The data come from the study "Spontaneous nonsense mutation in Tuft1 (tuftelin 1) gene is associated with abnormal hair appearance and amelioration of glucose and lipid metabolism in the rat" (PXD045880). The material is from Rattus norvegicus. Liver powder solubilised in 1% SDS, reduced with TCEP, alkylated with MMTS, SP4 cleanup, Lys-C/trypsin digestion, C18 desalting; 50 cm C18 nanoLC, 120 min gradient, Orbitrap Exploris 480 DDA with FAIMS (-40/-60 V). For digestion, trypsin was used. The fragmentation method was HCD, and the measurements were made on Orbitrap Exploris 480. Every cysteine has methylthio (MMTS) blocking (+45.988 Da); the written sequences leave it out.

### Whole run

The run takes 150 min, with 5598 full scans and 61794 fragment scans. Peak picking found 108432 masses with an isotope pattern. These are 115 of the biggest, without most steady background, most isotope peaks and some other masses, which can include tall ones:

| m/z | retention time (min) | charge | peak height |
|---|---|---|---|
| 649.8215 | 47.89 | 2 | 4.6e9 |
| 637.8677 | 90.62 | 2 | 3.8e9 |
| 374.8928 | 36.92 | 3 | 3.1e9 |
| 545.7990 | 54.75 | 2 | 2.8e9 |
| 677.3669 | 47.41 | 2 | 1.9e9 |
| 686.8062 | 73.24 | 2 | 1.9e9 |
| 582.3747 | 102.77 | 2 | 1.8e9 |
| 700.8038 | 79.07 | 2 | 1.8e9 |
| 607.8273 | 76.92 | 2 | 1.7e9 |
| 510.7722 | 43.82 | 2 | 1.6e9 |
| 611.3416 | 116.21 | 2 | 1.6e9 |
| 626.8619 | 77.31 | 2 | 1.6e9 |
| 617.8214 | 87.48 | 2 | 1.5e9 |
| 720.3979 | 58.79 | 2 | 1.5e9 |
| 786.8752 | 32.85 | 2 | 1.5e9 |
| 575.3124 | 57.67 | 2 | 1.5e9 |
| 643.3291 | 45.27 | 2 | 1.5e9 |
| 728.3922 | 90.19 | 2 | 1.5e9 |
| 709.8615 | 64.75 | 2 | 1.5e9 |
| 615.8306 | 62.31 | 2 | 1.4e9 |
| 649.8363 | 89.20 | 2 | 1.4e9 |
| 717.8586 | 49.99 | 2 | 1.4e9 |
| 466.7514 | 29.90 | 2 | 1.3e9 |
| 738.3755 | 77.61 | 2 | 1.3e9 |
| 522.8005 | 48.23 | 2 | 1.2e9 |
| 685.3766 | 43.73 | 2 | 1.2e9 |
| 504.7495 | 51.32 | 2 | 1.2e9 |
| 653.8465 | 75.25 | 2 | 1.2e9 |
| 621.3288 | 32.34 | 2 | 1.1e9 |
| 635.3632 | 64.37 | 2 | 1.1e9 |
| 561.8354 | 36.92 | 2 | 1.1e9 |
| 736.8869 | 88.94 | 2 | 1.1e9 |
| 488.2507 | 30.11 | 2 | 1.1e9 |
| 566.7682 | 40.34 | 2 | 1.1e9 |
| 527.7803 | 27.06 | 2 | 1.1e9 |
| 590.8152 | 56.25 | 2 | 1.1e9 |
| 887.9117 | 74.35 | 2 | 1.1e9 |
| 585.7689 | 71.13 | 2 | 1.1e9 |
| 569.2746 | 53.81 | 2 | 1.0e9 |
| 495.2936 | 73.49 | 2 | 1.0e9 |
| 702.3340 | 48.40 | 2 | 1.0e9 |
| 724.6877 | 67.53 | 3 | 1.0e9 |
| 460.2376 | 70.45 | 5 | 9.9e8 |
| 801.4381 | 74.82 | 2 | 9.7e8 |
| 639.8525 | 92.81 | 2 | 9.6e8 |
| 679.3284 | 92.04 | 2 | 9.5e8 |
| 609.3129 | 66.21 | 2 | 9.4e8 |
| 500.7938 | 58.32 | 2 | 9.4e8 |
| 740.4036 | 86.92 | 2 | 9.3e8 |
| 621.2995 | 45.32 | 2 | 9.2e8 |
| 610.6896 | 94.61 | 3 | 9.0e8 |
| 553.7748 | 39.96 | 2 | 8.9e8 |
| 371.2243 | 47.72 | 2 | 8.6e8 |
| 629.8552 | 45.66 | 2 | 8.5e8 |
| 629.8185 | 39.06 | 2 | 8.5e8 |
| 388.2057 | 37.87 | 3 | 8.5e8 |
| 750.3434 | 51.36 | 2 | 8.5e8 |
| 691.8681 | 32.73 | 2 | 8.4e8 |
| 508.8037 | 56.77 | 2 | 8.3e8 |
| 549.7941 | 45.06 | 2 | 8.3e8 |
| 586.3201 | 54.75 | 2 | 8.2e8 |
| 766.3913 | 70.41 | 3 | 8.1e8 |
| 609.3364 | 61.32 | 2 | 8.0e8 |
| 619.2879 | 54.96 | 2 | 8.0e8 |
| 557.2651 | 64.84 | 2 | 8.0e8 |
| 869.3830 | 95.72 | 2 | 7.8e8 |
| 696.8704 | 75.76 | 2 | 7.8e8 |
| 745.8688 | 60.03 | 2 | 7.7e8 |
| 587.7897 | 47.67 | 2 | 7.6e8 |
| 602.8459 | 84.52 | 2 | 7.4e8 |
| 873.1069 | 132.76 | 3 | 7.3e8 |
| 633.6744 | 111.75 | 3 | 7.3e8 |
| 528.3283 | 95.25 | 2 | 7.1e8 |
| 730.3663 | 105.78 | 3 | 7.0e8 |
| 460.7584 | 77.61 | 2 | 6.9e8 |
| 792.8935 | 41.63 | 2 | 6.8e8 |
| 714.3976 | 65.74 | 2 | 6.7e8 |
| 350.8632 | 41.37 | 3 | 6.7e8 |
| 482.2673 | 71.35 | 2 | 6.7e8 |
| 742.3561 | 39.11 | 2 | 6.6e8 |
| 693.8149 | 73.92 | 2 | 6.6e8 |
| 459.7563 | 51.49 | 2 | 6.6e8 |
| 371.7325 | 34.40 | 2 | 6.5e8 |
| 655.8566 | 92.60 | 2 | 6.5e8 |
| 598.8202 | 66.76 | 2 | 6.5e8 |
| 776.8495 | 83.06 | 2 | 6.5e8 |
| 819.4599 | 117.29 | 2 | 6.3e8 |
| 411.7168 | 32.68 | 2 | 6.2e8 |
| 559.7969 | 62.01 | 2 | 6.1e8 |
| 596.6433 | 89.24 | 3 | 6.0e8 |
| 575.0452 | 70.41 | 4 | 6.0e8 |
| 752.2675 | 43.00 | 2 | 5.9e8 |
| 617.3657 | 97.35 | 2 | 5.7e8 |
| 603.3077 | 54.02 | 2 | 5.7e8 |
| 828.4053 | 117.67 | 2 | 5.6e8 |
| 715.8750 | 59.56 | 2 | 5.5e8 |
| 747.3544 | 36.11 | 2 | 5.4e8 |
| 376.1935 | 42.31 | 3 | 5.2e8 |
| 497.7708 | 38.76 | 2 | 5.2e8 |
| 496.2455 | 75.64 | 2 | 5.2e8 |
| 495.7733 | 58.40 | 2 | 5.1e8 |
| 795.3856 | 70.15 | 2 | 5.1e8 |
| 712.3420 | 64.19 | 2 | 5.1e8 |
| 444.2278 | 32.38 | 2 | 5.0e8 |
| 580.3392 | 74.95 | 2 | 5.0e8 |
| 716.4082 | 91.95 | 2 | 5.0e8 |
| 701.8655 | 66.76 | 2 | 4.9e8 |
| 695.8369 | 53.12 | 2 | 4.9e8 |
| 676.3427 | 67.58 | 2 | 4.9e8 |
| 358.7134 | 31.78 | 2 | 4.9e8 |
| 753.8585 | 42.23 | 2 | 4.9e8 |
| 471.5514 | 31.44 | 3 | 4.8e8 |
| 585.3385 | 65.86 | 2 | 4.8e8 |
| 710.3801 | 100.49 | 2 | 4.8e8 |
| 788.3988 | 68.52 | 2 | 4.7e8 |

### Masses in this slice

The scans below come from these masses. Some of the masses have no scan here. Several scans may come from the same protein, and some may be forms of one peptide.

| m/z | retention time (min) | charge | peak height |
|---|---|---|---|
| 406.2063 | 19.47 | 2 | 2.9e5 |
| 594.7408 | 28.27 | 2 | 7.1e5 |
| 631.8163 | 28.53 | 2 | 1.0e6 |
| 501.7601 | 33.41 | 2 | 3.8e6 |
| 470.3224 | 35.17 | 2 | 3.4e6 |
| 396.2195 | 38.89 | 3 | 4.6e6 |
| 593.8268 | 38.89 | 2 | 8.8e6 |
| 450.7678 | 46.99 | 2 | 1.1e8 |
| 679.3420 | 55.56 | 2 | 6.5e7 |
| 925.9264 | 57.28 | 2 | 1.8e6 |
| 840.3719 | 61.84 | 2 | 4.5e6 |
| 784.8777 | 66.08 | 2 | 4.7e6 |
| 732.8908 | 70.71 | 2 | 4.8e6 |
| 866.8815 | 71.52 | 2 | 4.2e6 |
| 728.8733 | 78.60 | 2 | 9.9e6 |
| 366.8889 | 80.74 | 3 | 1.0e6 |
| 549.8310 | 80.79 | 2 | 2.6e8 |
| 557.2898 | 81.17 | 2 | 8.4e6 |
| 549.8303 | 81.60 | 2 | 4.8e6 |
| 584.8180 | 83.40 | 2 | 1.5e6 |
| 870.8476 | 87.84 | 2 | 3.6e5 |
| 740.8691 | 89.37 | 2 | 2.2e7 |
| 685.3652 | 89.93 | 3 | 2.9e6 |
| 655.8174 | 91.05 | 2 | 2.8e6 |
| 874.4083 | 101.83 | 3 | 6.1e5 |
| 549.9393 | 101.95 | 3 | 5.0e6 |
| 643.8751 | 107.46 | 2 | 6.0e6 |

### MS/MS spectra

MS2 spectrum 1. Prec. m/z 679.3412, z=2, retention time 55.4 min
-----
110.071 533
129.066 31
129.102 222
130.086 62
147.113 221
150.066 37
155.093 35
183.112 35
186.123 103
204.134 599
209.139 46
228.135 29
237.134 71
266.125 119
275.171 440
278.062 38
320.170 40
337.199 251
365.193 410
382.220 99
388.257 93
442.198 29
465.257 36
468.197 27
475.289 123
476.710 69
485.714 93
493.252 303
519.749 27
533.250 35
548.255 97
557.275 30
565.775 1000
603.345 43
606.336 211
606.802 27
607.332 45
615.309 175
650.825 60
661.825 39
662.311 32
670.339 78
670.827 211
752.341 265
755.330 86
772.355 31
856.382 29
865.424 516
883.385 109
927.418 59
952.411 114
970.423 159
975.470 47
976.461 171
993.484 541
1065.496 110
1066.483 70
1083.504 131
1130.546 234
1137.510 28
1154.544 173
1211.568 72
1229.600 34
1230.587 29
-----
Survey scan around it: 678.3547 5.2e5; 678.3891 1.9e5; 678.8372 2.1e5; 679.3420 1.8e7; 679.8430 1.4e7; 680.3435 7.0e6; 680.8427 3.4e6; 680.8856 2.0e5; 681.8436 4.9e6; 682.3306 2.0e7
Putative peptide: GAVHQLCQSLAGK (firm, 99%)
Source protein: Dihydropteridine reductase (Qdpr, P11348)
Peak identities: 110.071 -> immonium H, 129.066 -> b2, 129.102 -> y1-H2O, 130.086 -> y1-NH3, 147.113 -> y1, 186.123 -> y2-H2O, 204.134 -> y2, 209.139 -> internal VH-CO, 228.135 -> b3, 237.134 -> internal VH, 266.125 -> internal HQ, 275.171 -> y3, 278.062 -> internal CQ, 337.199 -> a4, 365.193 -> b4, 388.257 -> y4, 442.198 -> b8 2+, 465.257 -> a5, 475.289 -> y5, 476.710 -> b9-H2O 2+, 485.714 -> b9 2+, 493.252 -> b5, 533.250 -> b10-H2O 2+, 565.775 -> y10 2+, 603.345 -> y6, 606.336 -> b6, 606.802 -> y11-NH3 2+, 615.309 -> y11 2+, 650.825 -> y12 2+, 670.339 -> parent-H2O 2+, 670.827 -> parent-NH3 2+, 752.341 -> y7, 755.330 -> b7, 865.424 -> y8, 883.385 -> b8, 952.411 -> b9-H2O, 970.423 -> b9, 975.470 -> y9-H2O, 976.461 -> y9-NH3, 993.484 -> y9, 1065.496 -> b10-H2O, 1066.483 -> b10-NH3, 1083.504 -> b10, 1130.546 -> y10, 1137.510 -> b11-NH3, 1154.544 -> b11, 1211.568 -> b12, 1229.600 -> y11

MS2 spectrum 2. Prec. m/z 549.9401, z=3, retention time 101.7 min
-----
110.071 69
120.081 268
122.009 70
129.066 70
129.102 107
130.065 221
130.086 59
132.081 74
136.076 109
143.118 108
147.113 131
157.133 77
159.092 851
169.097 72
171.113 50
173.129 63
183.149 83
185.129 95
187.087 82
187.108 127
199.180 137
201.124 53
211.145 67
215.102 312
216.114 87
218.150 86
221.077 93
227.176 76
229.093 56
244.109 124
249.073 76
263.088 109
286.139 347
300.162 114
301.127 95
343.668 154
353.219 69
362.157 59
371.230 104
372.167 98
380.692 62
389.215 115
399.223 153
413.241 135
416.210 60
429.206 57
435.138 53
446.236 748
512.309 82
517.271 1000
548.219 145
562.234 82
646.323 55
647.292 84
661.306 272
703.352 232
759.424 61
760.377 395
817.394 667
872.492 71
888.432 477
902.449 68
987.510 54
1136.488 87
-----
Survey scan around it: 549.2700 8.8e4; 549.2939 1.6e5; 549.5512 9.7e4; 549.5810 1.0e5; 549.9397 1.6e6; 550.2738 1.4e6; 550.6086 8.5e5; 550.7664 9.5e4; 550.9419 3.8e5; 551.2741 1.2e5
Putative peptide: VDAILCVAGGWAGGNAK (firm, 99%)
Source protein: Dihydropteridine reductase (Qdpr, P11348)
Peak identities: 129.066 -> internal AG, 129.102 -> y1-H2O, 130.086 -> y1-NH3, 143.118 -> internal VA-CO, 147.113 -> y1, 157.133 -> internal AI-CO, 159.092 -> immonium W, 171.113 -> internal VA, 185.129 -> internal AI, 187.108 -> a2, 199.180 -> internal IL-CO, 201.124 -> y2-NH3, 215.102 -> b2, 216.114 -> internal GW-CO, 218.150 -> y2, 221.077 -> internal CV-CO, 227.176 -> internal IL, 229.093 -> internal GGN, 244.109 -> internal GW, 249.073 -> internal CV, 263.088 -> internal LC, 286.139 -> b3, 301.127 -> internal GGW, 343.668 -> y7-NH3 2+, 362.157 -> internal LCV, 371.230 -> a4, 372.167 -> internal AGGW, 380.692 -> y8 2+, 389.215 -> y4, 399.223 -> b4, 413.241 -> internal DAIL, 429.206 -> y5-NH3, 446.236 -> y5, 512.309 -> b5, 517.271 -> y6, 661.306 -> b6, 703.352 -> y7, 760.377 -> b7, 817.394 -> y9, 888.432 -> b9, 987.510 -> y11, 1136.488 -> y12

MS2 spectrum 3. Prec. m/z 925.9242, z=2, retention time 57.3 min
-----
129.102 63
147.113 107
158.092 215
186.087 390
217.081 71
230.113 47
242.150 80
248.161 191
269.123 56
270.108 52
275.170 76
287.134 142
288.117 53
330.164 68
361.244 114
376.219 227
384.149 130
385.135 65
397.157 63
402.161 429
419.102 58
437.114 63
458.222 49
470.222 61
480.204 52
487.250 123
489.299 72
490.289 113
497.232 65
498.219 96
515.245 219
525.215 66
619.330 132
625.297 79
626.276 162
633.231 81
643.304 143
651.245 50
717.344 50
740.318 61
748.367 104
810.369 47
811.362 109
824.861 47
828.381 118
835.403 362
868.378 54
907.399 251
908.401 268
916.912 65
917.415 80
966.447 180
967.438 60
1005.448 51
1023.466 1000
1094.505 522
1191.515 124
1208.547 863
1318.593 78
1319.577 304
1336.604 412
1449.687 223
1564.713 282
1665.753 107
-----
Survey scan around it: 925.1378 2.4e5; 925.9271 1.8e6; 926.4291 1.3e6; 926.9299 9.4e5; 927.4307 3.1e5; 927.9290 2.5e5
Putative peptide: NATDLQNAGMSEEELTK (firm, 99%)
Source protein: Peroxisomal biogenesis factor 19 (rCG_20208, A6JG24)
Peak identities: 129.102 -> y1-H2O, 147.113 -> y1, 158.092 -> a2, 186.087 -> b2, 217.081 -> internal TD, 242.150 -> internal LQ, 248.161 -> y2, 269.123 -> b3-H2O, 270.108 -> b3-NH3, 287.134 -> b3, 288.117 -> internal ATD, 330.164 -> internal TDL, 361.244 -> y3, 384.149 -> b4-H2O, 385.135 -> b4-NH3, 402.161 -> b4, 458.222 -> internal TDLQ, 487.250 -> a5, 490.289 -> y4, 497.232 -> b5-H2O, 498.219 -> b5-NH3, 515.245 -> b5, 619.330 -> y5, 625.297 -> b6-H2O, 626.276 -> b6-NH3, 643.304 -> b6, 740.318 -> b7-NH3, 748.367 -> y6, 810.369 -> b8-H2O, 811.362 -> b8-NH3, 828.381 -> b8, 835.403 -> y7, 868.378 -> b9-NH3, 916.912 -> parent-H2O 2+, 917.415 -> parent-NH3 2+, 966.447 -> y8, 1005.448 -> y9-H2O, 1023.466 -> y9, 1094.505 -> y10, 1191.515 -> y11-NH3, 1208.547 -> y11, 1318.593 -> y12-H2O, 1319.577 -> y12-NH3, 1336.604 -> y12, 1449.687 -> y13, 1564.713 -> y14, 1665.753 -> y15

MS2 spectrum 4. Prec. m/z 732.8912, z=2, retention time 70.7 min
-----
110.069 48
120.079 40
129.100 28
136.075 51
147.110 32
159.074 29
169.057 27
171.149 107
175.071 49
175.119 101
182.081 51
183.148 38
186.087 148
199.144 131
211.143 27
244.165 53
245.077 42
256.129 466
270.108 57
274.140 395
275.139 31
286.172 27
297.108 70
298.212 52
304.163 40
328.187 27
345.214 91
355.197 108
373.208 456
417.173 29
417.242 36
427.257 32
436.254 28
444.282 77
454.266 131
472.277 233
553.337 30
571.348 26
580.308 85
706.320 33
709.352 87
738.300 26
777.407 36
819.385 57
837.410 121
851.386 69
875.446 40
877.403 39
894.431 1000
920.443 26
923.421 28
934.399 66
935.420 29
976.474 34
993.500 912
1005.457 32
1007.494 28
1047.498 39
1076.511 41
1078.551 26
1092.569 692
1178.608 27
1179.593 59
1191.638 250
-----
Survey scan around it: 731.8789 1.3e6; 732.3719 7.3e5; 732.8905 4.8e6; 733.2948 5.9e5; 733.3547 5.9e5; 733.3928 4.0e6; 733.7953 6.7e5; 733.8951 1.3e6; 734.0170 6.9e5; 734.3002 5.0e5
Putative peptide: SSVVVVGQEYLER (firm, 99%)
Source protein: Acyl-CoA synthetase family member 3 (Acsf3, D3ZUX7)
Peak identities: 136.075 -> immonium Y, 171.149 -> internal VV-CO, 175.071 -> b2, 175.119 -> y1, 186.087 -> internal GQ, 199.144 -> internal VV, 256.129 -> b3-H2O, 274.140 -> b3, 298.212 -> internal VVV, 304.163 -> y2, 345.214 -> a4, 355.197 -> b4-H2O, 373.208 -> b4, 417.242 -> y3, 444.282 -> a5, 454.266 -> b5-H2O, 472.277 -> b5, 553.337 -> b6-H2O, 571.348 -> b6, 580.308 -> y4, 709.352 -> y5, 837.410 -> y6, 877.403 -> y7-NH3, 894.431 -> y7, 976.474 -> y8-NH3, 993.500 -> y8, 1092.569 -> y9, 1191.638 -> y10

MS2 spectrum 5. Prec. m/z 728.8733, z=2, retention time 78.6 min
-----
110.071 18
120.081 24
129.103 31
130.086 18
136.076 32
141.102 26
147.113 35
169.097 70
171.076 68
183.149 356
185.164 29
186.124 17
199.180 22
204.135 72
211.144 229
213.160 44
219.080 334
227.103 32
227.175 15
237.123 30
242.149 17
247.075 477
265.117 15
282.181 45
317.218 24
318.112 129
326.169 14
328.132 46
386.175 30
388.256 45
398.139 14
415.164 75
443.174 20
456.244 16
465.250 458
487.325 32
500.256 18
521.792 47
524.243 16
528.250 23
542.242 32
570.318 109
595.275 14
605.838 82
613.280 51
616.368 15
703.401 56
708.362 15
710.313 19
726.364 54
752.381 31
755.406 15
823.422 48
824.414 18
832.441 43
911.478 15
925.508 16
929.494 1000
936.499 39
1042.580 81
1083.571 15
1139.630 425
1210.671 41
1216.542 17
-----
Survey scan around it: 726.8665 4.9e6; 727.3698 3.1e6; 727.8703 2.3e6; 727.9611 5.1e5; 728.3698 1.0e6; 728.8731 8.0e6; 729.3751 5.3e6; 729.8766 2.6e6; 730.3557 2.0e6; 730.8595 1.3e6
Putative peptide: DMAPLPESEVALGK (firm, 99%)
Source protein: Microtubule-associated protein (Map4, A0A8L2QPR2)
Peak identities: 129.103 -> y1-H2O, 130.086 -> y1-NH3, 141.102 -> internal AP-CO, 147.113 -> y1, 169.097 -> internal AP, 183.149 -> internal PL-CO, 186.124 -> y2-H2O, 204.135 -> y2, 211.144 -> internal PL, 219.080 -> a2, 227.103 -> internal PE, 242.149 -> internal ALG, 247.075 -> b2, 282.181 -> internal APL, 317.218 -> y3, 318.112 -> b3, 388.256 -> y4, 415.164 -> b4, 443.174 -> internal PESE, 456.244 -> y9-H2O 2+, 465.250 -> y9 2+, 487.325 -> y5, 500.256 -> a5, 521.792 -> y10 2+, 528.250 -> b5, 542.242 -> internal PESEV, 570.318 -> y11 2+, 605.838 -> y12 2+, 613.280 -> internal PESEVA, 616.368 -> y6, 703.401 -> y7, 832.441 -> y8, 911.478 -> y9-H2O, 929.494 -> y9, 1042.580 -> y10, 1139.630 -> y11, 1210.671 -> y12

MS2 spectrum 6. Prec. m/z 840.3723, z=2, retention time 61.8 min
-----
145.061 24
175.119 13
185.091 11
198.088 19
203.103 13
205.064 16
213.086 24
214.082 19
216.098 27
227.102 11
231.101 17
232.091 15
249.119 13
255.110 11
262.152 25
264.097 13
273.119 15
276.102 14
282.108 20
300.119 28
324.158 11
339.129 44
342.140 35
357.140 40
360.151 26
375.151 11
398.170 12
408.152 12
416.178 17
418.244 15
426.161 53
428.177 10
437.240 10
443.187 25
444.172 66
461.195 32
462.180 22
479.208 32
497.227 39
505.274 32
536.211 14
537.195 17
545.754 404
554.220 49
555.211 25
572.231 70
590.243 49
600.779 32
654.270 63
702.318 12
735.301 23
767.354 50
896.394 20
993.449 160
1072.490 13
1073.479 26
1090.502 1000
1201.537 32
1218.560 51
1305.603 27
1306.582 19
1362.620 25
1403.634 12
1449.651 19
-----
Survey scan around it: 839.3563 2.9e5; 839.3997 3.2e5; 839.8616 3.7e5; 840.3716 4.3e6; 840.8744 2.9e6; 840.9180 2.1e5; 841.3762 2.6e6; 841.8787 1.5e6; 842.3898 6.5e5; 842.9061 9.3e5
Putative peptide: ETSGSQPPELCSGVSR (firm, 99%)
Source protein: Microtubule-associated protein (Map4, A0A8L2QPR2)
Peak identities: 145.061 -> internal SG, 175.119 -> y1, 198.088 -> internal SQ-H2O, 203.103 -> a2, 213.086 -> b2-H2O, 214.082 -> internal SGS-H2O, 216.098 -> internal SQ, 227.102 -> internal PE, 231.101 -> b2, 232.091 -> internal SGS, 255.110 -> internal GSQ-H2O, 262.152 -> y2, 273.119 -> internal GSQ, 300.119 -> b3-H2O, 324.158 -> internal PPE, 357.140 -> b4-H2O, 360.151 -> internal SGSQ, 375.151 -> b4, 418.244 -> y4, 437.240 -> internal PPEL, 444.172 -> b5-H2O, 462.180 -> b5, 497.227 -> y9 2+, 505.274 -> y5, 545.754 -> y10 2+, 572.231 -> b6-H2O, 590.243 -> b6, 600.779 -> y11-H2O 2+, 654.270 -> y6, 767.354 -> y7, 896.394 -> y8, 993.449 -> y9, 1072.490 -> y10-H2O, 1073.479 -> y10-NH3, 1090.502 -> y10, 1201.537 -> y11-NH3, 1218.560 -> y11, 1305.603 -> y12, 1362.620 -> y13, 1449.651 -> y14

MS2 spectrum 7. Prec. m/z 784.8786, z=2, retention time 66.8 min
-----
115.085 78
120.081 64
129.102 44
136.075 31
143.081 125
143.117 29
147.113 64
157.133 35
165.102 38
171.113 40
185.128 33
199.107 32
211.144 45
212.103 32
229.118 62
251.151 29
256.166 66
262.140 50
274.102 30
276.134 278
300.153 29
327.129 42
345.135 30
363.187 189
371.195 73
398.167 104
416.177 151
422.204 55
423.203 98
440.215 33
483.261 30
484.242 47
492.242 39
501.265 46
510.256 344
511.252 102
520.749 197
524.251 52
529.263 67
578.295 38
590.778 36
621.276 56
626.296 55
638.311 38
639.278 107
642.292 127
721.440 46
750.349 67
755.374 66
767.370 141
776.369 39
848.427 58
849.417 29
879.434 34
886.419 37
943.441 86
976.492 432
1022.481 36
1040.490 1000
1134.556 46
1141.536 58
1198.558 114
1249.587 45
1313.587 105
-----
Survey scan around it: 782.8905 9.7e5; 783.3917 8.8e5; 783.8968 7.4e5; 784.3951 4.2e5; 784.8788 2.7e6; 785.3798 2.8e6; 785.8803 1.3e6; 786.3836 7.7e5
Putative peptide: AALDGTPGMIGYGM(ox)AK (firm, 99%)
Source protein: Dihydropteridine reductase (Qdpr, P11348)
Peak identities: 115.085 -> a2, 129.102 -> y1-H2O, 136.075 -> immonium Y, 143.081 -> b2, 143.117 -> internal IG-CO, 147.113 -> y1, 157.133 -> internal AL-CO, 171.113 -> internal IG, 185.128 -> internal AL, 199.107 -> internal TP, 229.118 -> internal LD, 256.166 -> b3, 274.102 -> internal DGT, 300.153 -> internal ALD, 371.195 -> b4, 422.204 -> y4, 501.265 -> a6, 511.252 -> b6-H2O, 520.749 -> y10 2+, 529.263 -> b6, 578.295 -> y6-CH4SO, 590.778 -> y12-H2O 2+, 642.292 -> y6, 755.374 -> y7, 776.369 -> parent-NH3 2+, 879.434 -> y9-CH4SO, 886.419 -> y8, 943.441 -> y9, 976.492 -> y10-CH4SO, 1040.490 -> y10, 1134.556 -> y12-CH4SO, 1141.536 -> y11, 1198.558 -> y12, 1249.587 -> y13-CH4SO, 1313.587 -> y13

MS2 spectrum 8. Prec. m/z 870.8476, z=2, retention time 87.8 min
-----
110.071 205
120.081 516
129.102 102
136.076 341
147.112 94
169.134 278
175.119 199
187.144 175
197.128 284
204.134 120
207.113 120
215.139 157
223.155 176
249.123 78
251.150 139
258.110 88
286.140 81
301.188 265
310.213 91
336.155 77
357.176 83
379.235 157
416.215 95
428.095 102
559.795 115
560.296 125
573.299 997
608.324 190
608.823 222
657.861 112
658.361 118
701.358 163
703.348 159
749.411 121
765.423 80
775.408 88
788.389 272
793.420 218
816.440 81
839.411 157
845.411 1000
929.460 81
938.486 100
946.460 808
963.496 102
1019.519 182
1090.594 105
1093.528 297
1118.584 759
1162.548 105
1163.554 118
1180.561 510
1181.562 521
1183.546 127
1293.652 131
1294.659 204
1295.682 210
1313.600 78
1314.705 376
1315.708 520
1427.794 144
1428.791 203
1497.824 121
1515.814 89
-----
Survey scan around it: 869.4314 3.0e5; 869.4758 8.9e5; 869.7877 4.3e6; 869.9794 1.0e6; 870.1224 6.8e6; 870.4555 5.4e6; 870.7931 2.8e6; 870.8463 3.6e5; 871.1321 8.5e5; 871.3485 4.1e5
Putative peptide: CDYMDEVTYGELEK (good, 90%)
Source protein: Heterogeneous nuclear ribonucleoprotein U-like protein 2 (Hnrnpul2, A6HZV0)
Peak identities: 129.102 -> y1-H2O, 136.076 -> immonium Y, 147.112 -> y1, 428.095 -> b3, 839.411 -> y7, 938.486 -> y8, 1313.600 -> y11

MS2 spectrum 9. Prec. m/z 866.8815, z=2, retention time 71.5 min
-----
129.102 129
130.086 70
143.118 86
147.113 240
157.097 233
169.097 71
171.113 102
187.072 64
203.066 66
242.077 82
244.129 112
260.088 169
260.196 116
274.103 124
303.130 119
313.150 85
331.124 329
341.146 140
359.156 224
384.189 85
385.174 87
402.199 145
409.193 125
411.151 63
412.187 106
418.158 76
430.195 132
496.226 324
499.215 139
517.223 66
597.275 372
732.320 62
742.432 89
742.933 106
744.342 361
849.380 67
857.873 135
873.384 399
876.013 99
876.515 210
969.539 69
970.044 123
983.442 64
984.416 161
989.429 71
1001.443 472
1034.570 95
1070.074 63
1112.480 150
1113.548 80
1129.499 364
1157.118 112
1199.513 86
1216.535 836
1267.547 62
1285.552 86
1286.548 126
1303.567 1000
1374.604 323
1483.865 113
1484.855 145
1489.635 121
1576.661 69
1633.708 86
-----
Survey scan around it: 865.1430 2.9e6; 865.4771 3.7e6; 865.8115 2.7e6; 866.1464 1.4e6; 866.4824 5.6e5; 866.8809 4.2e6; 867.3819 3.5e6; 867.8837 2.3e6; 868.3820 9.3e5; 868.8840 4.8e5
Putative peptide: VGSDASSQQEFTSCLK (firm, 99%)
Source protein: Peroxisomal biogenesis factor 19 (rCG_20208, A6JG24)
Peak identities: 129.102 -> a2, 130.086 -> y1-NH3, 147.113 -> y1, 157.097 -> b2, 187.072 -> internal DA, 203.066 -> internal SD, 242.077 -> internal GSD-H2O, 244.129 -> b3, 260.088 -> internal GSD, 260.196 -> y2, 274.103 -> internal SDA, 303.130 -> internal SSQ, 331.124 -> internal GSDA, 341.146 -> b4-H2O, 359.156 -> b4, 402.199 -> a5, 409.193 -> y3, 412.187 -> b5-H2O, 430.195 -> b5, 496.226 -> y4, 499.215 -> b6-H2O, 517.223 -> b6, 597.275 -> y5, 732.320 -> b8, 744.342 -> y6, 857.873 -> parent-H2O 2+, 873.384 -> y7, 983.442 -> y8-H2O, 984.416 -> y8-NH3, 1001.443 -> y8, 1112.480 -> y9-NH3, 1129.499 -> y9, 1199.513 -> y10-NH3, 1216.535 -> y10, 1285.552 -> y11-H2O, 1286.548 -> y11-NH3, 1303.567 -> y11, 1374.604 -> y12, 1489.635 -> y13, 1576.661 -> y14

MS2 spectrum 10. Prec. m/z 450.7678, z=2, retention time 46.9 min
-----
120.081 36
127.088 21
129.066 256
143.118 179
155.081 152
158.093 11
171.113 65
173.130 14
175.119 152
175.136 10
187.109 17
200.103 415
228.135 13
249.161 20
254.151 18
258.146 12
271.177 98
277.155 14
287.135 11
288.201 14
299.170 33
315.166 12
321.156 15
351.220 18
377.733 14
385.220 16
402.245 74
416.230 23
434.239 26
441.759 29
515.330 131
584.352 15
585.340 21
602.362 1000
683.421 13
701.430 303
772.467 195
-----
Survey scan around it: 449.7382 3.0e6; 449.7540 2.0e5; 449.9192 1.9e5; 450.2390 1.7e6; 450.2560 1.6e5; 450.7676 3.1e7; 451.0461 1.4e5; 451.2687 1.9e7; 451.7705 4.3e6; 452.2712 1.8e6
Putative peptide: GAAVSLNIR (firm, 99%)
Source protein: UDP-glucuronosyltransferase 2B2 (Ugt2b, P08541)
Peak identities: 129.066 -> b2, 143.118 -> internal AV-CO, 158.093 -> y1-NH3, 171.113 -> internal AV, 175.119 -> y1, 187.109 -> internal VS, 200.103 -> b3, 228.135 -> internal LN, 258.146 -> internal AVS, 271.177 -> y2-NH3, 288.201 -> y2, 299.170 -> b4, 315.166 -> internal SLN, 351.220 -> y6 2+, 377.733 -> y7-H2O 2+, 385.220 -> y3-NH3, 402.245 -> y3, 441.759 -> parent-H2O 2+, 515.330 -> y4, 584.352 -> y5-H2O, 585.340 -> y5-NH3, 602.362 -> y5, 683.421 -> y6-H2O, 701.430 -> y6, 772.467 -> y7

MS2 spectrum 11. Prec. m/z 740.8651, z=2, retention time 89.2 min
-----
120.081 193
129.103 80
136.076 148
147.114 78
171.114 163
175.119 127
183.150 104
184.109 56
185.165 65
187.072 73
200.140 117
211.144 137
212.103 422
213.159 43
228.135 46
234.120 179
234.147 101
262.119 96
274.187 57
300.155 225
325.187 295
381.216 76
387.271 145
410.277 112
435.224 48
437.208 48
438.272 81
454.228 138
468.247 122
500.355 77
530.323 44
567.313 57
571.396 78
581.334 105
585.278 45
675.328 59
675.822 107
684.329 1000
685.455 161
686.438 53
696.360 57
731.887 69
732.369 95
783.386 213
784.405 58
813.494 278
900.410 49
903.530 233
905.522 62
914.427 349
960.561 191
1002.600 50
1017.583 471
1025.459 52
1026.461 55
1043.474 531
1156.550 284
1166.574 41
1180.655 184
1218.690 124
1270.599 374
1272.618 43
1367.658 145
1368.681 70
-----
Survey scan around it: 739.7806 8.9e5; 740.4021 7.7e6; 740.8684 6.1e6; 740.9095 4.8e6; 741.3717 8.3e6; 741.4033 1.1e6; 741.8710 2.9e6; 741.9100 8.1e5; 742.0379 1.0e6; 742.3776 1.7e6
Putative peptide: IPNIEMSDLSFSK (good, 90%)
Source protein: Beta-2-microglobulin (B2m, P07151)
Peak identities: 120.081 -> immonium F, 129.103 -> y1-H2O, 147.114 -> y1, 183.150 -> a2, 184.109 -> internal PN-CO, 200.140 -> internal NI-CO, 211.144 -> b2, 212.103 -> internal PN, 228.135 -> internal NI, 234.147 -> y2, 325.187 -> b3, 381.216 -> y3, 410.277 -> a4, 435.224 -> internal LSFS, 438.272 -> b4, 454.228 -> internal PNIE, 468.247 -> y4, 567.313 -> b5, 581.334 -> y5, 675.328 -> y12-H2O 2+, 675.822 -> y12-NH3 2+, 684.329 -> y12 2+, 696.360 -> y6, 732.369 -> parent-NH3 2+, 783.386 -> y7, 900.410 -> b8, 914.427 -> y8, 1025.459 -> y9-H2O, 1026.461 -> y9-NH3, 1043.474 -> y9, 1156.550 -> y10, 1270.599 -> y11, 1367.658 -> y12
Probably co-isolated: LGEYGFQNALIVR, charge 2, m/z 740.40; its peaks: 171.114 -> b2, 175.119 -> y1, 274.187 -> y2, 300.155 -> b3, 387.271 -> y3, 500.355 -> y4, 571.396 -> y5, 813.494 -> y7, 960.561 -> y8, 1017.583 -> y9, 1180.655 -> y10

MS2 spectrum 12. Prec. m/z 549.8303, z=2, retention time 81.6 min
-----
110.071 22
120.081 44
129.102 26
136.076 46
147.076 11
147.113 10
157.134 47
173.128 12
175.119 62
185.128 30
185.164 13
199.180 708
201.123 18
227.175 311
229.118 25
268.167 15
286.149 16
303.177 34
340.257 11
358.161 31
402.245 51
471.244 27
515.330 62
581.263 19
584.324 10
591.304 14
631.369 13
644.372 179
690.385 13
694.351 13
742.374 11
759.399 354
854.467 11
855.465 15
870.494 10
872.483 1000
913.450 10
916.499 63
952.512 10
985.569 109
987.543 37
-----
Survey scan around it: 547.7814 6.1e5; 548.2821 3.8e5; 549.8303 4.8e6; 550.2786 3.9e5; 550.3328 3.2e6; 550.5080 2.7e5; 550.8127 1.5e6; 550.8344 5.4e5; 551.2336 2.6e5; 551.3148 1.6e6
Putative peptide: IILDELVQR (firm, 99%)
Source protein: UDP-glucuronosyltransferase 2B2 (Ugt2b, P08541) (or a close relative)
Peak identities: 175.119 -> y1, 199.180 -> a2, 201.123 -> internal LD-CO, 227.175 -> b2, 229.118 -> internal LD, 286.149 -> y2-NH3, 303.177 -> y2, 340.257 -> b3, 358.161 -> internal LDE, 402.245 -> y3, 471.244 -> internal ILDE, 515.330 -> y4, 584.324 -> b5, 644.372 -> y5, 742.374 -> y6-NH3, 759.399 -> y6, 854.467 -> y7-H2O, 872.483 -> y7, 985.569 -> y8

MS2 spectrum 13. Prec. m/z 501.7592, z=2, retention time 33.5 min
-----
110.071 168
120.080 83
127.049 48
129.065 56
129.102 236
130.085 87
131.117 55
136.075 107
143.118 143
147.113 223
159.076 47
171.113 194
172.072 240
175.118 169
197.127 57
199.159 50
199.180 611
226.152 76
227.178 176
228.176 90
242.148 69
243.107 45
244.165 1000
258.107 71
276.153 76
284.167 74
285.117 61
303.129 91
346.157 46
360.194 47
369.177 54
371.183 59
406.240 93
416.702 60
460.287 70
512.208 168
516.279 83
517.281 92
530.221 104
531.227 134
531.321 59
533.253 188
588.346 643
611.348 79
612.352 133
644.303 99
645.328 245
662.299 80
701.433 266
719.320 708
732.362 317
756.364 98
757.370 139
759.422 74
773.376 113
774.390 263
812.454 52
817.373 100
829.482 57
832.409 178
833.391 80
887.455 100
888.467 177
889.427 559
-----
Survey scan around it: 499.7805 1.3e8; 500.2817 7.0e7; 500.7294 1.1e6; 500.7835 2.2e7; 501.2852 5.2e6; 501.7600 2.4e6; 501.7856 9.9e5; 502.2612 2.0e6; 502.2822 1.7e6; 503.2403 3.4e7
Putative peptide: LGLGEGAEEK (firm, 99%)
Source protein: Regulator of chromosome condensation 1 (Rcc1, A0A8I6AEW5)
Peak identities: 129.102 -> y1-H2O, 130.085 -> y1-NH3, 143.118 -> a2, 147.113 -> y1, 171.113 -> b2, 258.107 -> internal EGA, 276.153 -> y2, 416.702 -> y8 2+, 533.253 -> y5, 662.299 -> y6, 719.320 -> y7, 832.409 -> y8, 889.427 -> y9
Probably co-isolated: SSQIGAVVSR, charge 2, m/z 502.28; its peaks: 175.118 -> y1, 303.129 -> b3, 460.287 -> y4, 531.321 -> y5, 588.346 -> y6, 701.433 -> y7

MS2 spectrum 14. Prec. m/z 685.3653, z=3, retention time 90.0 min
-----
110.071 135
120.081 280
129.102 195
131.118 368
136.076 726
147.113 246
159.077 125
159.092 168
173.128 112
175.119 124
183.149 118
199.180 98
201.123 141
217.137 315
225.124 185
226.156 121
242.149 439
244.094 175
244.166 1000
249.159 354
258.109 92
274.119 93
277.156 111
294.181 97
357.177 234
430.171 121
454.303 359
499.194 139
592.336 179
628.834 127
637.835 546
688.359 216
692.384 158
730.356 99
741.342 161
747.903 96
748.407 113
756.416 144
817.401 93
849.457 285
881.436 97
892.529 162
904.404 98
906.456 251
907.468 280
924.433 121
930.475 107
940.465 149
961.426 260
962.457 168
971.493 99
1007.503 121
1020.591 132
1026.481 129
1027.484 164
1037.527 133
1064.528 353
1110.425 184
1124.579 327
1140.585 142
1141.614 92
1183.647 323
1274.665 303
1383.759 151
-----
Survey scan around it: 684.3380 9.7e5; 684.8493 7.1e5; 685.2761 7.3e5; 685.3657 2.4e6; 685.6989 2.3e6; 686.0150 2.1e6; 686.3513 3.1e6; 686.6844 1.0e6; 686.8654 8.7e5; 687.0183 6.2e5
Putative peptide: IQDWQSIYQSTHIPIPK (firm, 99%)
Source protein: WASH complex subunit 5 (Washc5, A0A8I6AFP0)
Peak identities: 110.071 -> immonium H, 129.102 -> y1-H2O, 136.076 -> immonium Y, 147.113 -> y1, 159.092 -> immonium W, 225.124 -> b2-NH3, 226.156 -> y2-H2O, 242.149 -> b2, 244.166 -> y2, 357.177 -> b3, 430.171 -> internal QDW, 454.303 -> y4, 592.336 -> y10 2+, 692.384 -> y12 2+, 747.903 -> y13-NH3 2+, 748.407 -> y13-NH3 2+ M+1, 756.416 -> y13 2+, 849.457 -> y14 2+, 892.529 -> y8, 1020.591 -> y9, 1183.647 -> y10, 1383.759 -> y12
Probably co-isolated: TGTCGYCGLQFK, charge 2, m/z 685.28; its peaks: 159.077 -> b2, 294.181 -> y2, 741.342 -> y6, 904.404 -> y7, 961.426 -> y8, 1110.425 -> y9

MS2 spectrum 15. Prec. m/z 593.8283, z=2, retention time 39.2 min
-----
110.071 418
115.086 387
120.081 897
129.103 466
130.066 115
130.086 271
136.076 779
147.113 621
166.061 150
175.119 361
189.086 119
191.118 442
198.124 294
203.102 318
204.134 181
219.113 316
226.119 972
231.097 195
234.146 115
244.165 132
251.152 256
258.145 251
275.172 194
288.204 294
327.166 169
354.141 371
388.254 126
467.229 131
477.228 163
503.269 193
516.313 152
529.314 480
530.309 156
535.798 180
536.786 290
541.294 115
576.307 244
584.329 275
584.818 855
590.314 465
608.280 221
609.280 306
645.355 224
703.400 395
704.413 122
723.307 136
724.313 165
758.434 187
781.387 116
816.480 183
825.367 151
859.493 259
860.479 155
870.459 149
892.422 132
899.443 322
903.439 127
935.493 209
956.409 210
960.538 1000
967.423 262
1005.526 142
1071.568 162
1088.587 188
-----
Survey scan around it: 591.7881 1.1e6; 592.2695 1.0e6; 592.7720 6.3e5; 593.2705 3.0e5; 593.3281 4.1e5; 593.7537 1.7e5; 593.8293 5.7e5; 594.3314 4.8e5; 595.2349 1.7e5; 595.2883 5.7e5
Putative peptide: QNQLILENSK (firm, 98%)
Source protein: A-kinase anchoring protein 9 (Akap9, A0A0G2K548)
Peak identities: 129.103 -> y1-H2O, 130.086 -> y1-NH3, 147.113 -> y1, 234.146 -> y2, 354.141 -> b3-NH3, 467.229 -> b4-NH3, 477.228 -> y4, 584.818 -> parent-H2O 2+, 590.314 -> y5, 703.400 -> y6, 816.480 -> y7, 935.493 -> b8-H2O
Probably co-isolated: PQTTLEQLQK, charge 2, m/z 593.33; its peaks: 226.119 -> b2, 275.172 -> y2, 327.166 -> b3, 388.254 -> y3, 516.313 -> y4, 541.294 -> b5, 645.355 -> y5, 859.493 -> y7, 960.538 -> y8, 1088.587 -> y9

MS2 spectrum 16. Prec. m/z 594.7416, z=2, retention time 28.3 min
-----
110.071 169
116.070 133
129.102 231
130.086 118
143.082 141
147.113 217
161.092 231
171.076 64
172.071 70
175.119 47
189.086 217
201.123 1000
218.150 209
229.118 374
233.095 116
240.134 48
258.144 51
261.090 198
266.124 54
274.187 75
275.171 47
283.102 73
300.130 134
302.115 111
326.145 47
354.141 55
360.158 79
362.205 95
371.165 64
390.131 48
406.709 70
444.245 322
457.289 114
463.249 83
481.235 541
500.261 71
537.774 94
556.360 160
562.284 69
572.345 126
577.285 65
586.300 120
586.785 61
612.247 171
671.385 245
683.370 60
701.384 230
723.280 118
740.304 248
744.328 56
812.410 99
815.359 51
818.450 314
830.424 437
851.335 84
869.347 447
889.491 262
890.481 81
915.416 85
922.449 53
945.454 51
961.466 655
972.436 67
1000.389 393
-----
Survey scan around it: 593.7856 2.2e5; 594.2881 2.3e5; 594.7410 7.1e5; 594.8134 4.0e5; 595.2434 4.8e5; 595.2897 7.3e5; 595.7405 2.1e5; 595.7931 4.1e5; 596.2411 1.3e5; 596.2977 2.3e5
Putative peptide: STMEQCTSQK (firm, 99%)
Source protein: WASH complex subunit 5 (Washc5, A0A8I6AFP0)
Peak identities: 129.102 -> y1-H2O, 130.086 -> y1-NH3, 147.113 -> y1, 161.092 -> a2, 171.076 -> b2-H2O, 189.086 -> b2, 258.144 -> y2-NH3, 275.171 -> y2, 302.115 -> b3-H2O, 362.205 -> y3, 463.249 -> y4, 612.247 -> y5, 723.280 -> y6-NH3, 740.304 -> y6, 851.335 -> y7-H2O, 869.347 -> y7, 1000.389 -> y8
Probably co-isolated: DIMEEKPEAK, charge 2, m/z 595.29; its peaks: 218.150 -> y2, 229.118 -> b2, 360.158 -> b3, 444.245 -> y4, 701.384 -> y6, 830.424 -> y7, 961.466 -> y8, 972.436 -> b8

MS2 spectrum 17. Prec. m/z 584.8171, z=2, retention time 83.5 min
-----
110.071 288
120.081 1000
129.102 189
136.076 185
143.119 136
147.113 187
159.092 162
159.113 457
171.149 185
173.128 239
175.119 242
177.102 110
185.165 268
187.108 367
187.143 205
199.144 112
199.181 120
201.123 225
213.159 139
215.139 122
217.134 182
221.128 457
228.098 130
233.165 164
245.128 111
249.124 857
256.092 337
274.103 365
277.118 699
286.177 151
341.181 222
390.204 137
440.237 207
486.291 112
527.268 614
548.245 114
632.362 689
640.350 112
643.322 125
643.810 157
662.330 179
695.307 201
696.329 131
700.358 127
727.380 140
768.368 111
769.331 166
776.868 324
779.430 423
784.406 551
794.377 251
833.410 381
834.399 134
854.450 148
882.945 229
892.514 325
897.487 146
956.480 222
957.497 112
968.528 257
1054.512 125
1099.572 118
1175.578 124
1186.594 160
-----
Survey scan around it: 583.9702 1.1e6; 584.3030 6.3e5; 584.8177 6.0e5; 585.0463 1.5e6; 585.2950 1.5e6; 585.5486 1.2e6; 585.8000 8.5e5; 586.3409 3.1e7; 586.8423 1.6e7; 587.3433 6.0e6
Putative peptide: FEIFPTSISK (good, 90%)
Source protein: a variant or close relative of UDP-glucuronosyltransferase 2B2 (Ugt2b, P08541)
Peak identities: 120.081 -> immonium F, 129.102 -> y1-H2O, 147.113 -> y1, 249.124 -> a2, 277.118 -> b2, 390.204 -> b3, 632.362 -> y6, 779.430 -> y7, 892.514 -> y8

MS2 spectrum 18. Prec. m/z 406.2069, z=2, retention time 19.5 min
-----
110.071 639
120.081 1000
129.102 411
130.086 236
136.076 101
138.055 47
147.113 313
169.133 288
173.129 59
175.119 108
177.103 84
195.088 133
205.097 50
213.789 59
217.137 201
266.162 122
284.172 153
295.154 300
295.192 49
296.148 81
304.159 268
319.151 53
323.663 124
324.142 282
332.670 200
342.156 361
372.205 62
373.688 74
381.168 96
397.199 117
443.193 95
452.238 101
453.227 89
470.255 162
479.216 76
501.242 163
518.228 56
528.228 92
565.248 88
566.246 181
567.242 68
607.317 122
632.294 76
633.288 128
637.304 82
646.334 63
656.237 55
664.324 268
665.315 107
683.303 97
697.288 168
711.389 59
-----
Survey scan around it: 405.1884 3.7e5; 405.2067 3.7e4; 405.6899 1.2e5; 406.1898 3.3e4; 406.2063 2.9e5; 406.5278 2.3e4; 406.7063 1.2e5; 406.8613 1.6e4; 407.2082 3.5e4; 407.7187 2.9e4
Putative peptide: GFHEPPK (speculative, 30%)
Source protein: Ubiquitin carboxyl-terminal hydrolase 25 (Usp25, A0A8I5ZPF8), if the peptide is right
Peak identities: 110.071 -> immonium H, 120.081 -> immonium F, 129.102 -> y1-H2O, 130.086 -> y1-NH3, 147.113 -> y1, 177.103 -> a2, 205.097 -> b2, 295.154 -> y5-H2O 2+, 304.159 -> y5 2+, 324.142 -> b3-H2O, 342.156 -> b3, 397.199 -> parent-H2O 2+, 453.227 -> y4-NH3, 470.255 -> y4, 607.317 -> y5, 637.304 -> a6, 665.315 -> b6

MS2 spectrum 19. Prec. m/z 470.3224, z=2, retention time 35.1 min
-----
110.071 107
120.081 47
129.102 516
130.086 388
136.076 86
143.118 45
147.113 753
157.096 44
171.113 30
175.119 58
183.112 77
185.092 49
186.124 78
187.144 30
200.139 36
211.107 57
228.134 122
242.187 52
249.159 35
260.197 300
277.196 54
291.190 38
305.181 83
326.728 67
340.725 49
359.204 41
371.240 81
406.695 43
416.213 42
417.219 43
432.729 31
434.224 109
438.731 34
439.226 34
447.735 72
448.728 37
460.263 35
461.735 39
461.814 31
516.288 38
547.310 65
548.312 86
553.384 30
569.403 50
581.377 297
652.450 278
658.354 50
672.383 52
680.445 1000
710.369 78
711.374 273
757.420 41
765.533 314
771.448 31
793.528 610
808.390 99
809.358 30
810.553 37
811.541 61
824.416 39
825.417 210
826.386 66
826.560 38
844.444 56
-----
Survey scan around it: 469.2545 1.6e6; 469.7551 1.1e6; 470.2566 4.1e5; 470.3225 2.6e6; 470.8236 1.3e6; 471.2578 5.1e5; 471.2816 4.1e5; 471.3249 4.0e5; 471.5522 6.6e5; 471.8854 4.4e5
Putative peptide: LTRPLVLK (firm, 98%)
Source protein: Copine 3 (Cpne3, D3ZLA3)
Peak identities: 129.102 -> y1-H2O, 130.086 -> y1-NH3, 147.113 -> y1, 187.144 -> a2, 242.187 -> y2-H2O, 260.197 -> y2, 291.190 -> b5 2+, 340.725 -> b6 2+, 371.240 -> b3, 553.384 -> a5, 569.403 -> y5, 581.377 -> b5, 652.450 -> a6, 680.445 -> b6, 765.533 -> a7, 793.528 -> b7
Probably co-isolated: LNYIEGTK, charge 2, m/z 469.25; its peaks: 228.134 -> b2, 305.181 -> y3, 434.224 -> y4, 547.310 -> y5, 710.369 -> y6, 824.416 -> y7

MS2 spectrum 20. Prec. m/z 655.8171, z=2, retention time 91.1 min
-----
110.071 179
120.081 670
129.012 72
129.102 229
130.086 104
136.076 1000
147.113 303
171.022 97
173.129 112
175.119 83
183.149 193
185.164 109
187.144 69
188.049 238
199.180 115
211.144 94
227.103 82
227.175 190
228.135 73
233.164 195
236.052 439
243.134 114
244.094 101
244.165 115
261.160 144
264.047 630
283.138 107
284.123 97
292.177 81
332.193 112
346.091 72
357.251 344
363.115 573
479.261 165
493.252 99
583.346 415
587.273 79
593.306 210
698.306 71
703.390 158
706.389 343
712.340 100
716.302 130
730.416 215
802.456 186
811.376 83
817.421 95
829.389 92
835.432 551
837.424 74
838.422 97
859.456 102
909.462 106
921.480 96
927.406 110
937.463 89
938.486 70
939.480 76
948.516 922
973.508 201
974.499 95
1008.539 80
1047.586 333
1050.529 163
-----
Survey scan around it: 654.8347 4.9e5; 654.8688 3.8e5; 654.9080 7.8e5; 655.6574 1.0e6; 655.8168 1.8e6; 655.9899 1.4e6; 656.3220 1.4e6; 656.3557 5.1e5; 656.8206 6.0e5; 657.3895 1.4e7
Putative peptide: NCVIELNFGQK (firm, 99%)
Source protein: Heterogeneous nuclear ribonucleoprotein U-like protein 2 (Hnrnpul2, A6HZV0)
Peak identities: 120.081 -> immonium F, 129.102 -> y1-H2O, 130.086 -> y1-NH3, 147.113 -> y1, 228.135 -> internal LN, 236.052 -> a2, 243.134 -> internal IE, 264.047 -> b2, 332.193 -> y3, 346.091 -> b3-NH3, 363.115 -> b3, 479.261 -> y4, 593.306 -> y5, 706.389 -> y6, 817.421 -> y7-H2O, 835.432 -> y7, 948.516 -> y8, 1047.586 -> y9

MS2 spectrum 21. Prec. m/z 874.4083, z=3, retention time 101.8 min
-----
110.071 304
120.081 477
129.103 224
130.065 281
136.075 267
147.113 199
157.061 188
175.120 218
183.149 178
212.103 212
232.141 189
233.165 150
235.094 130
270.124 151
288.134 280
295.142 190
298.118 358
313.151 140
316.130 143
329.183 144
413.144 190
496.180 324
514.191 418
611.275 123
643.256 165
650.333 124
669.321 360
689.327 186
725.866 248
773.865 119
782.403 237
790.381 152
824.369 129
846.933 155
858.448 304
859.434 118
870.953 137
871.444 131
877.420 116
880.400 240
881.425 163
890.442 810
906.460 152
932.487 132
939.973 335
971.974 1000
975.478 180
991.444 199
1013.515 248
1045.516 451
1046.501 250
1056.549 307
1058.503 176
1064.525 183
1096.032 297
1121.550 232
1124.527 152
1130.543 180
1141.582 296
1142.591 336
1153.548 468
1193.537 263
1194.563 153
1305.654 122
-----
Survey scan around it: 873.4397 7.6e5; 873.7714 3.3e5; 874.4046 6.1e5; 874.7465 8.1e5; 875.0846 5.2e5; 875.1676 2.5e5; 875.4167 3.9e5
Putative peptide: EWDTFYSEILGRPTTVDETM(ox)SK (firm, 99%)
Source protein: UDP-glucuronosyltransferase 2B2 (Ugt2b, P08541)
Peak identities: 120.081 -> immonium F, 129.103 -> y1-H2O, 136.075 -> immonium Y, 147.113 -> y1, 288.134 -> a2, 298.118 -> b2-H2O, 316.130 -> b2, 413.144 -> b3-H2O, 514.191 -> b4-H2O, 611.275 -> y5, 669.321 -> y12 2+, 725.866 -> y13 2+, 782.403 -> y14 2+, 846.933 -> y15 2+, 858.448 -> y16-CH4SO 2+, 881.425 -> y16-H2O 2+, 890.442 -> y16 2+, 939.973 -> y17-CH4SO 2+, 971.974 -> y17 2+, 1013.515 -> y18-CH4SO 2+, 1045.516 -> y18 2+, 1096.032 -> y19 2+, 1121.550 -> y20-CH4SO 2+, 1124.527 -> y10, 1153.548 -> y20 2+

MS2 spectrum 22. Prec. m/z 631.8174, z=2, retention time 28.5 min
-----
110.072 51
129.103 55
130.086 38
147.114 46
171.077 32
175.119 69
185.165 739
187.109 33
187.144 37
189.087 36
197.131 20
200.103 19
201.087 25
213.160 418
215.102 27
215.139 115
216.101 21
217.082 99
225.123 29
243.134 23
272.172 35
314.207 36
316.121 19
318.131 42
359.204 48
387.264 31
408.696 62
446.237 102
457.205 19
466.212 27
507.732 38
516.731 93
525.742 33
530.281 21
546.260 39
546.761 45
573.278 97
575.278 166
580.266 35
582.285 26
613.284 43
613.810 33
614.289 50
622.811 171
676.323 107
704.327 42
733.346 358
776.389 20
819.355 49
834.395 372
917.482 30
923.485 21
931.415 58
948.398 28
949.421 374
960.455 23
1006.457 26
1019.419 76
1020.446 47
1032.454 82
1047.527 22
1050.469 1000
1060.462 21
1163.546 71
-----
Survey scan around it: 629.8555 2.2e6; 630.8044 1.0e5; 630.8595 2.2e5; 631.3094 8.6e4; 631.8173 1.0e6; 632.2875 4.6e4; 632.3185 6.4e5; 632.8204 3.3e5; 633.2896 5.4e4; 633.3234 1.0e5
Putative peptide: VLTDTGTESSPR (firm, 99%)
Source protein: Exosome complex component RRP46 (Exosc5, B2RZ47)
Peak identities: 175.119 -> y1, 185.165 -> a2, 187.144 -> internal LT-CO, 189.087 -> internal TD-CO, 213.160 -> b2, 215.139 -> internal LT, 217.082 -> internal TD, 272.172 -> y2, 314.207 -> b3, 318.131 -> internal TDT, 359.204 -> y3, 408.696 -> y8-H2O 2+, 446.237 -> y4, 466.212 -> y9-H2O 2+, 516.731 -> y10-H2O 2+, 525.742 -> y10 2+, 530.281 -> b5, 573.278 -> y11-H2O 2+, 575.278 -> y5, 582.285 -> y11 2+, 622.811 -> parent-H2O 2+, 676.323 -> y6, 733.346 -> y7, 834.395 -> y8, 931.415 -> y9-H2O, 949.421 -> y9, 1032.454 -> y10-H2O, 1050.469 -> y10, 1163.546 -> y11

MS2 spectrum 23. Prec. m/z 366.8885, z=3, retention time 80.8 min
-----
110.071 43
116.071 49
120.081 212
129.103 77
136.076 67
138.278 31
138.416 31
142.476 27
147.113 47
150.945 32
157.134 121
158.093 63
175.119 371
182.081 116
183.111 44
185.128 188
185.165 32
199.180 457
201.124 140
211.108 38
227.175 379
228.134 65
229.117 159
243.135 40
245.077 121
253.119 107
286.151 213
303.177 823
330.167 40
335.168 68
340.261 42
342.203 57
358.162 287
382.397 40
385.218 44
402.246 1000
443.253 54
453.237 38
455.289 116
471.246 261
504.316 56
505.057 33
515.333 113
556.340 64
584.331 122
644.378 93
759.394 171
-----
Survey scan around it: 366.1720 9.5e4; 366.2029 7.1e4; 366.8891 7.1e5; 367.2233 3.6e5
Same neutral mass as scan 12, at another charge. Recurring here: that scan's b3, b5, y1, y2, y3, y4, y5 and y6.
Putative peptide: IILDELVQR (firm, 99%)
Source protein: UDP-glucuronosyltransferase 2B2 (Ugt2b, P08541) (or a close relative)
Peak identities: 158.093 -> y1-NH3, 175.119 -> y1, 199.180 -> a2, 201.124 -> internal LD-CO, 227.175 -> b2, 228.134 -> internal VQ, 229.117 -> internal LD, 243.135 -> internal EL, 245.077 -> internal DE, 286.151 -> y2-NH3, 303.177 -> y2, 340.261 -> b3, 342.203 -> internal ILD, 358.162 -> internal LDE, 385.218 -> y3-NH3, 402.246 -> y3, 455.289 -> b4, 471.246 -> internal ILDE, 515.333 -> y4, 584.331 -> b5, 644.378 -> y5, 759.394 -> y6

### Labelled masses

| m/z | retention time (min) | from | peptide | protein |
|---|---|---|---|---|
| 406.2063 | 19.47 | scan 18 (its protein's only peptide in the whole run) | GFHEPPK (only a guess) | Usp25, if the peptide is right (rests on one peptide) |
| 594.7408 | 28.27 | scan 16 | STMEQCTSQK | Washc5 |
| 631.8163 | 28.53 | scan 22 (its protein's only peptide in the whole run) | VLTDTGTESSPR | Exosc5 (rests on one peptide) |
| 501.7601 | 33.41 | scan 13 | LGLGEGAEEK | Rcc1 |
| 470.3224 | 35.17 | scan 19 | LTRPLVLK | Cpne3 |
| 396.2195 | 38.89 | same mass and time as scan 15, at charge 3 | QNQLILENSK | Akap9 |
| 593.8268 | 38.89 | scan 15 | QNQLILENSK | Akap9 |
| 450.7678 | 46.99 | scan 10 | GAAVSLNIR | Ugt2b |
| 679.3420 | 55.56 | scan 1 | GAVHQLCQSLAGK | Qdpr |
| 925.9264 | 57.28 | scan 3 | NATDLQNAGMSEEELTK | Peroxisomal biogenesis factor 19 (A6JG24) |
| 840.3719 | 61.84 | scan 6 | ETSGSQPPELCSGVSR | Map4 |
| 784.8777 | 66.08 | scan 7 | AALDGTPGMIGYGM(ox)AK | Qdpr |
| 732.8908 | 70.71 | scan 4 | SSVVVVGQEYLER | Acsf3 |
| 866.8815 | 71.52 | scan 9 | VGSDASSQQEFTSCLK | Peroxisomal biogenesis factor 19 (A6JG24) |
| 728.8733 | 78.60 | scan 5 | DMAPLPESEVALGK | Map4 |
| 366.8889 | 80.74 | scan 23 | IILDELVQR | Ugt2b (or a close relative) |
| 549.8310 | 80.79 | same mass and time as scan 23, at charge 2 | IILDELVQR | Ugt2b (or a close relative) |
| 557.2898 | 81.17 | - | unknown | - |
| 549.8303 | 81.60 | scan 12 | IILDELVQR | Ugt2b (or a close relative) |
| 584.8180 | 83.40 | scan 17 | FEIFPTSISK | a variant or close relative of Ugt2b |
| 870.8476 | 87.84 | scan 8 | CDYMDEVTYGELEK | Hnrnpul2 |
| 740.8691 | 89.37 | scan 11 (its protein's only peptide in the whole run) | IPNIEMSDLSFSK | B2m (rests on one peptide) |
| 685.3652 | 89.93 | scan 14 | IQDWQSIYQSTHIPIPK | Washc5 |
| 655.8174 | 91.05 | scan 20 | NCVIELNFGQK | Hnrnpul2 |
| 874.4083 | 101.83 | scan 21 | EWDTFYSEILGRPTTVDETM(ox)SK | Ugt2b |
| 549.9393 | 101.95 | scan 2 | VDAILCVAGGWAGGNAK | Qdpr |
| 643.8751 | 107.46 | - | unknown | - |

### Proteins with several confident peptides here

- Scans 1, 2 and 7: 3 peptides of Dihydropteridine reductase (Qdpr, P11348). These scans cover residues 77-93 and 136-164 of its 241 residues.
- Scans 3 and 9: 2 peptides of Peroxisomal biogenesis factor 19 (rCG_20208, A6JG24). These scans cover residues 115-130 and 139-155 of its 303 residues.
- Scans 5 and 6: 2 peptides of Microtubule-associated protein (Map4, A0A8L2QPR2). These scans cover residues 476-489 and 627-642 of its 1109 residues.
- Scans 8 and 20: 2 peptides of Heterogeneous nuclear ribonucleoprotein U-like protein 2 (Hnrnpul2, A6HZV0). These scans cover residues 418-428 and 613-626 of its 758 residues.
- Scans 10, 12, 17, 21 and 23: 4 peptides of UDP-glucuronosyltransferase 2B2 (Ugt2b, P08541) or of its close relatives.
- Scans 14 and 16: 2 peptides of WASH complex subunit 5 (Washc5, A0A8I6AFP0). These scans cover residues 794-810 and 1105-1114 of its 1161 residues.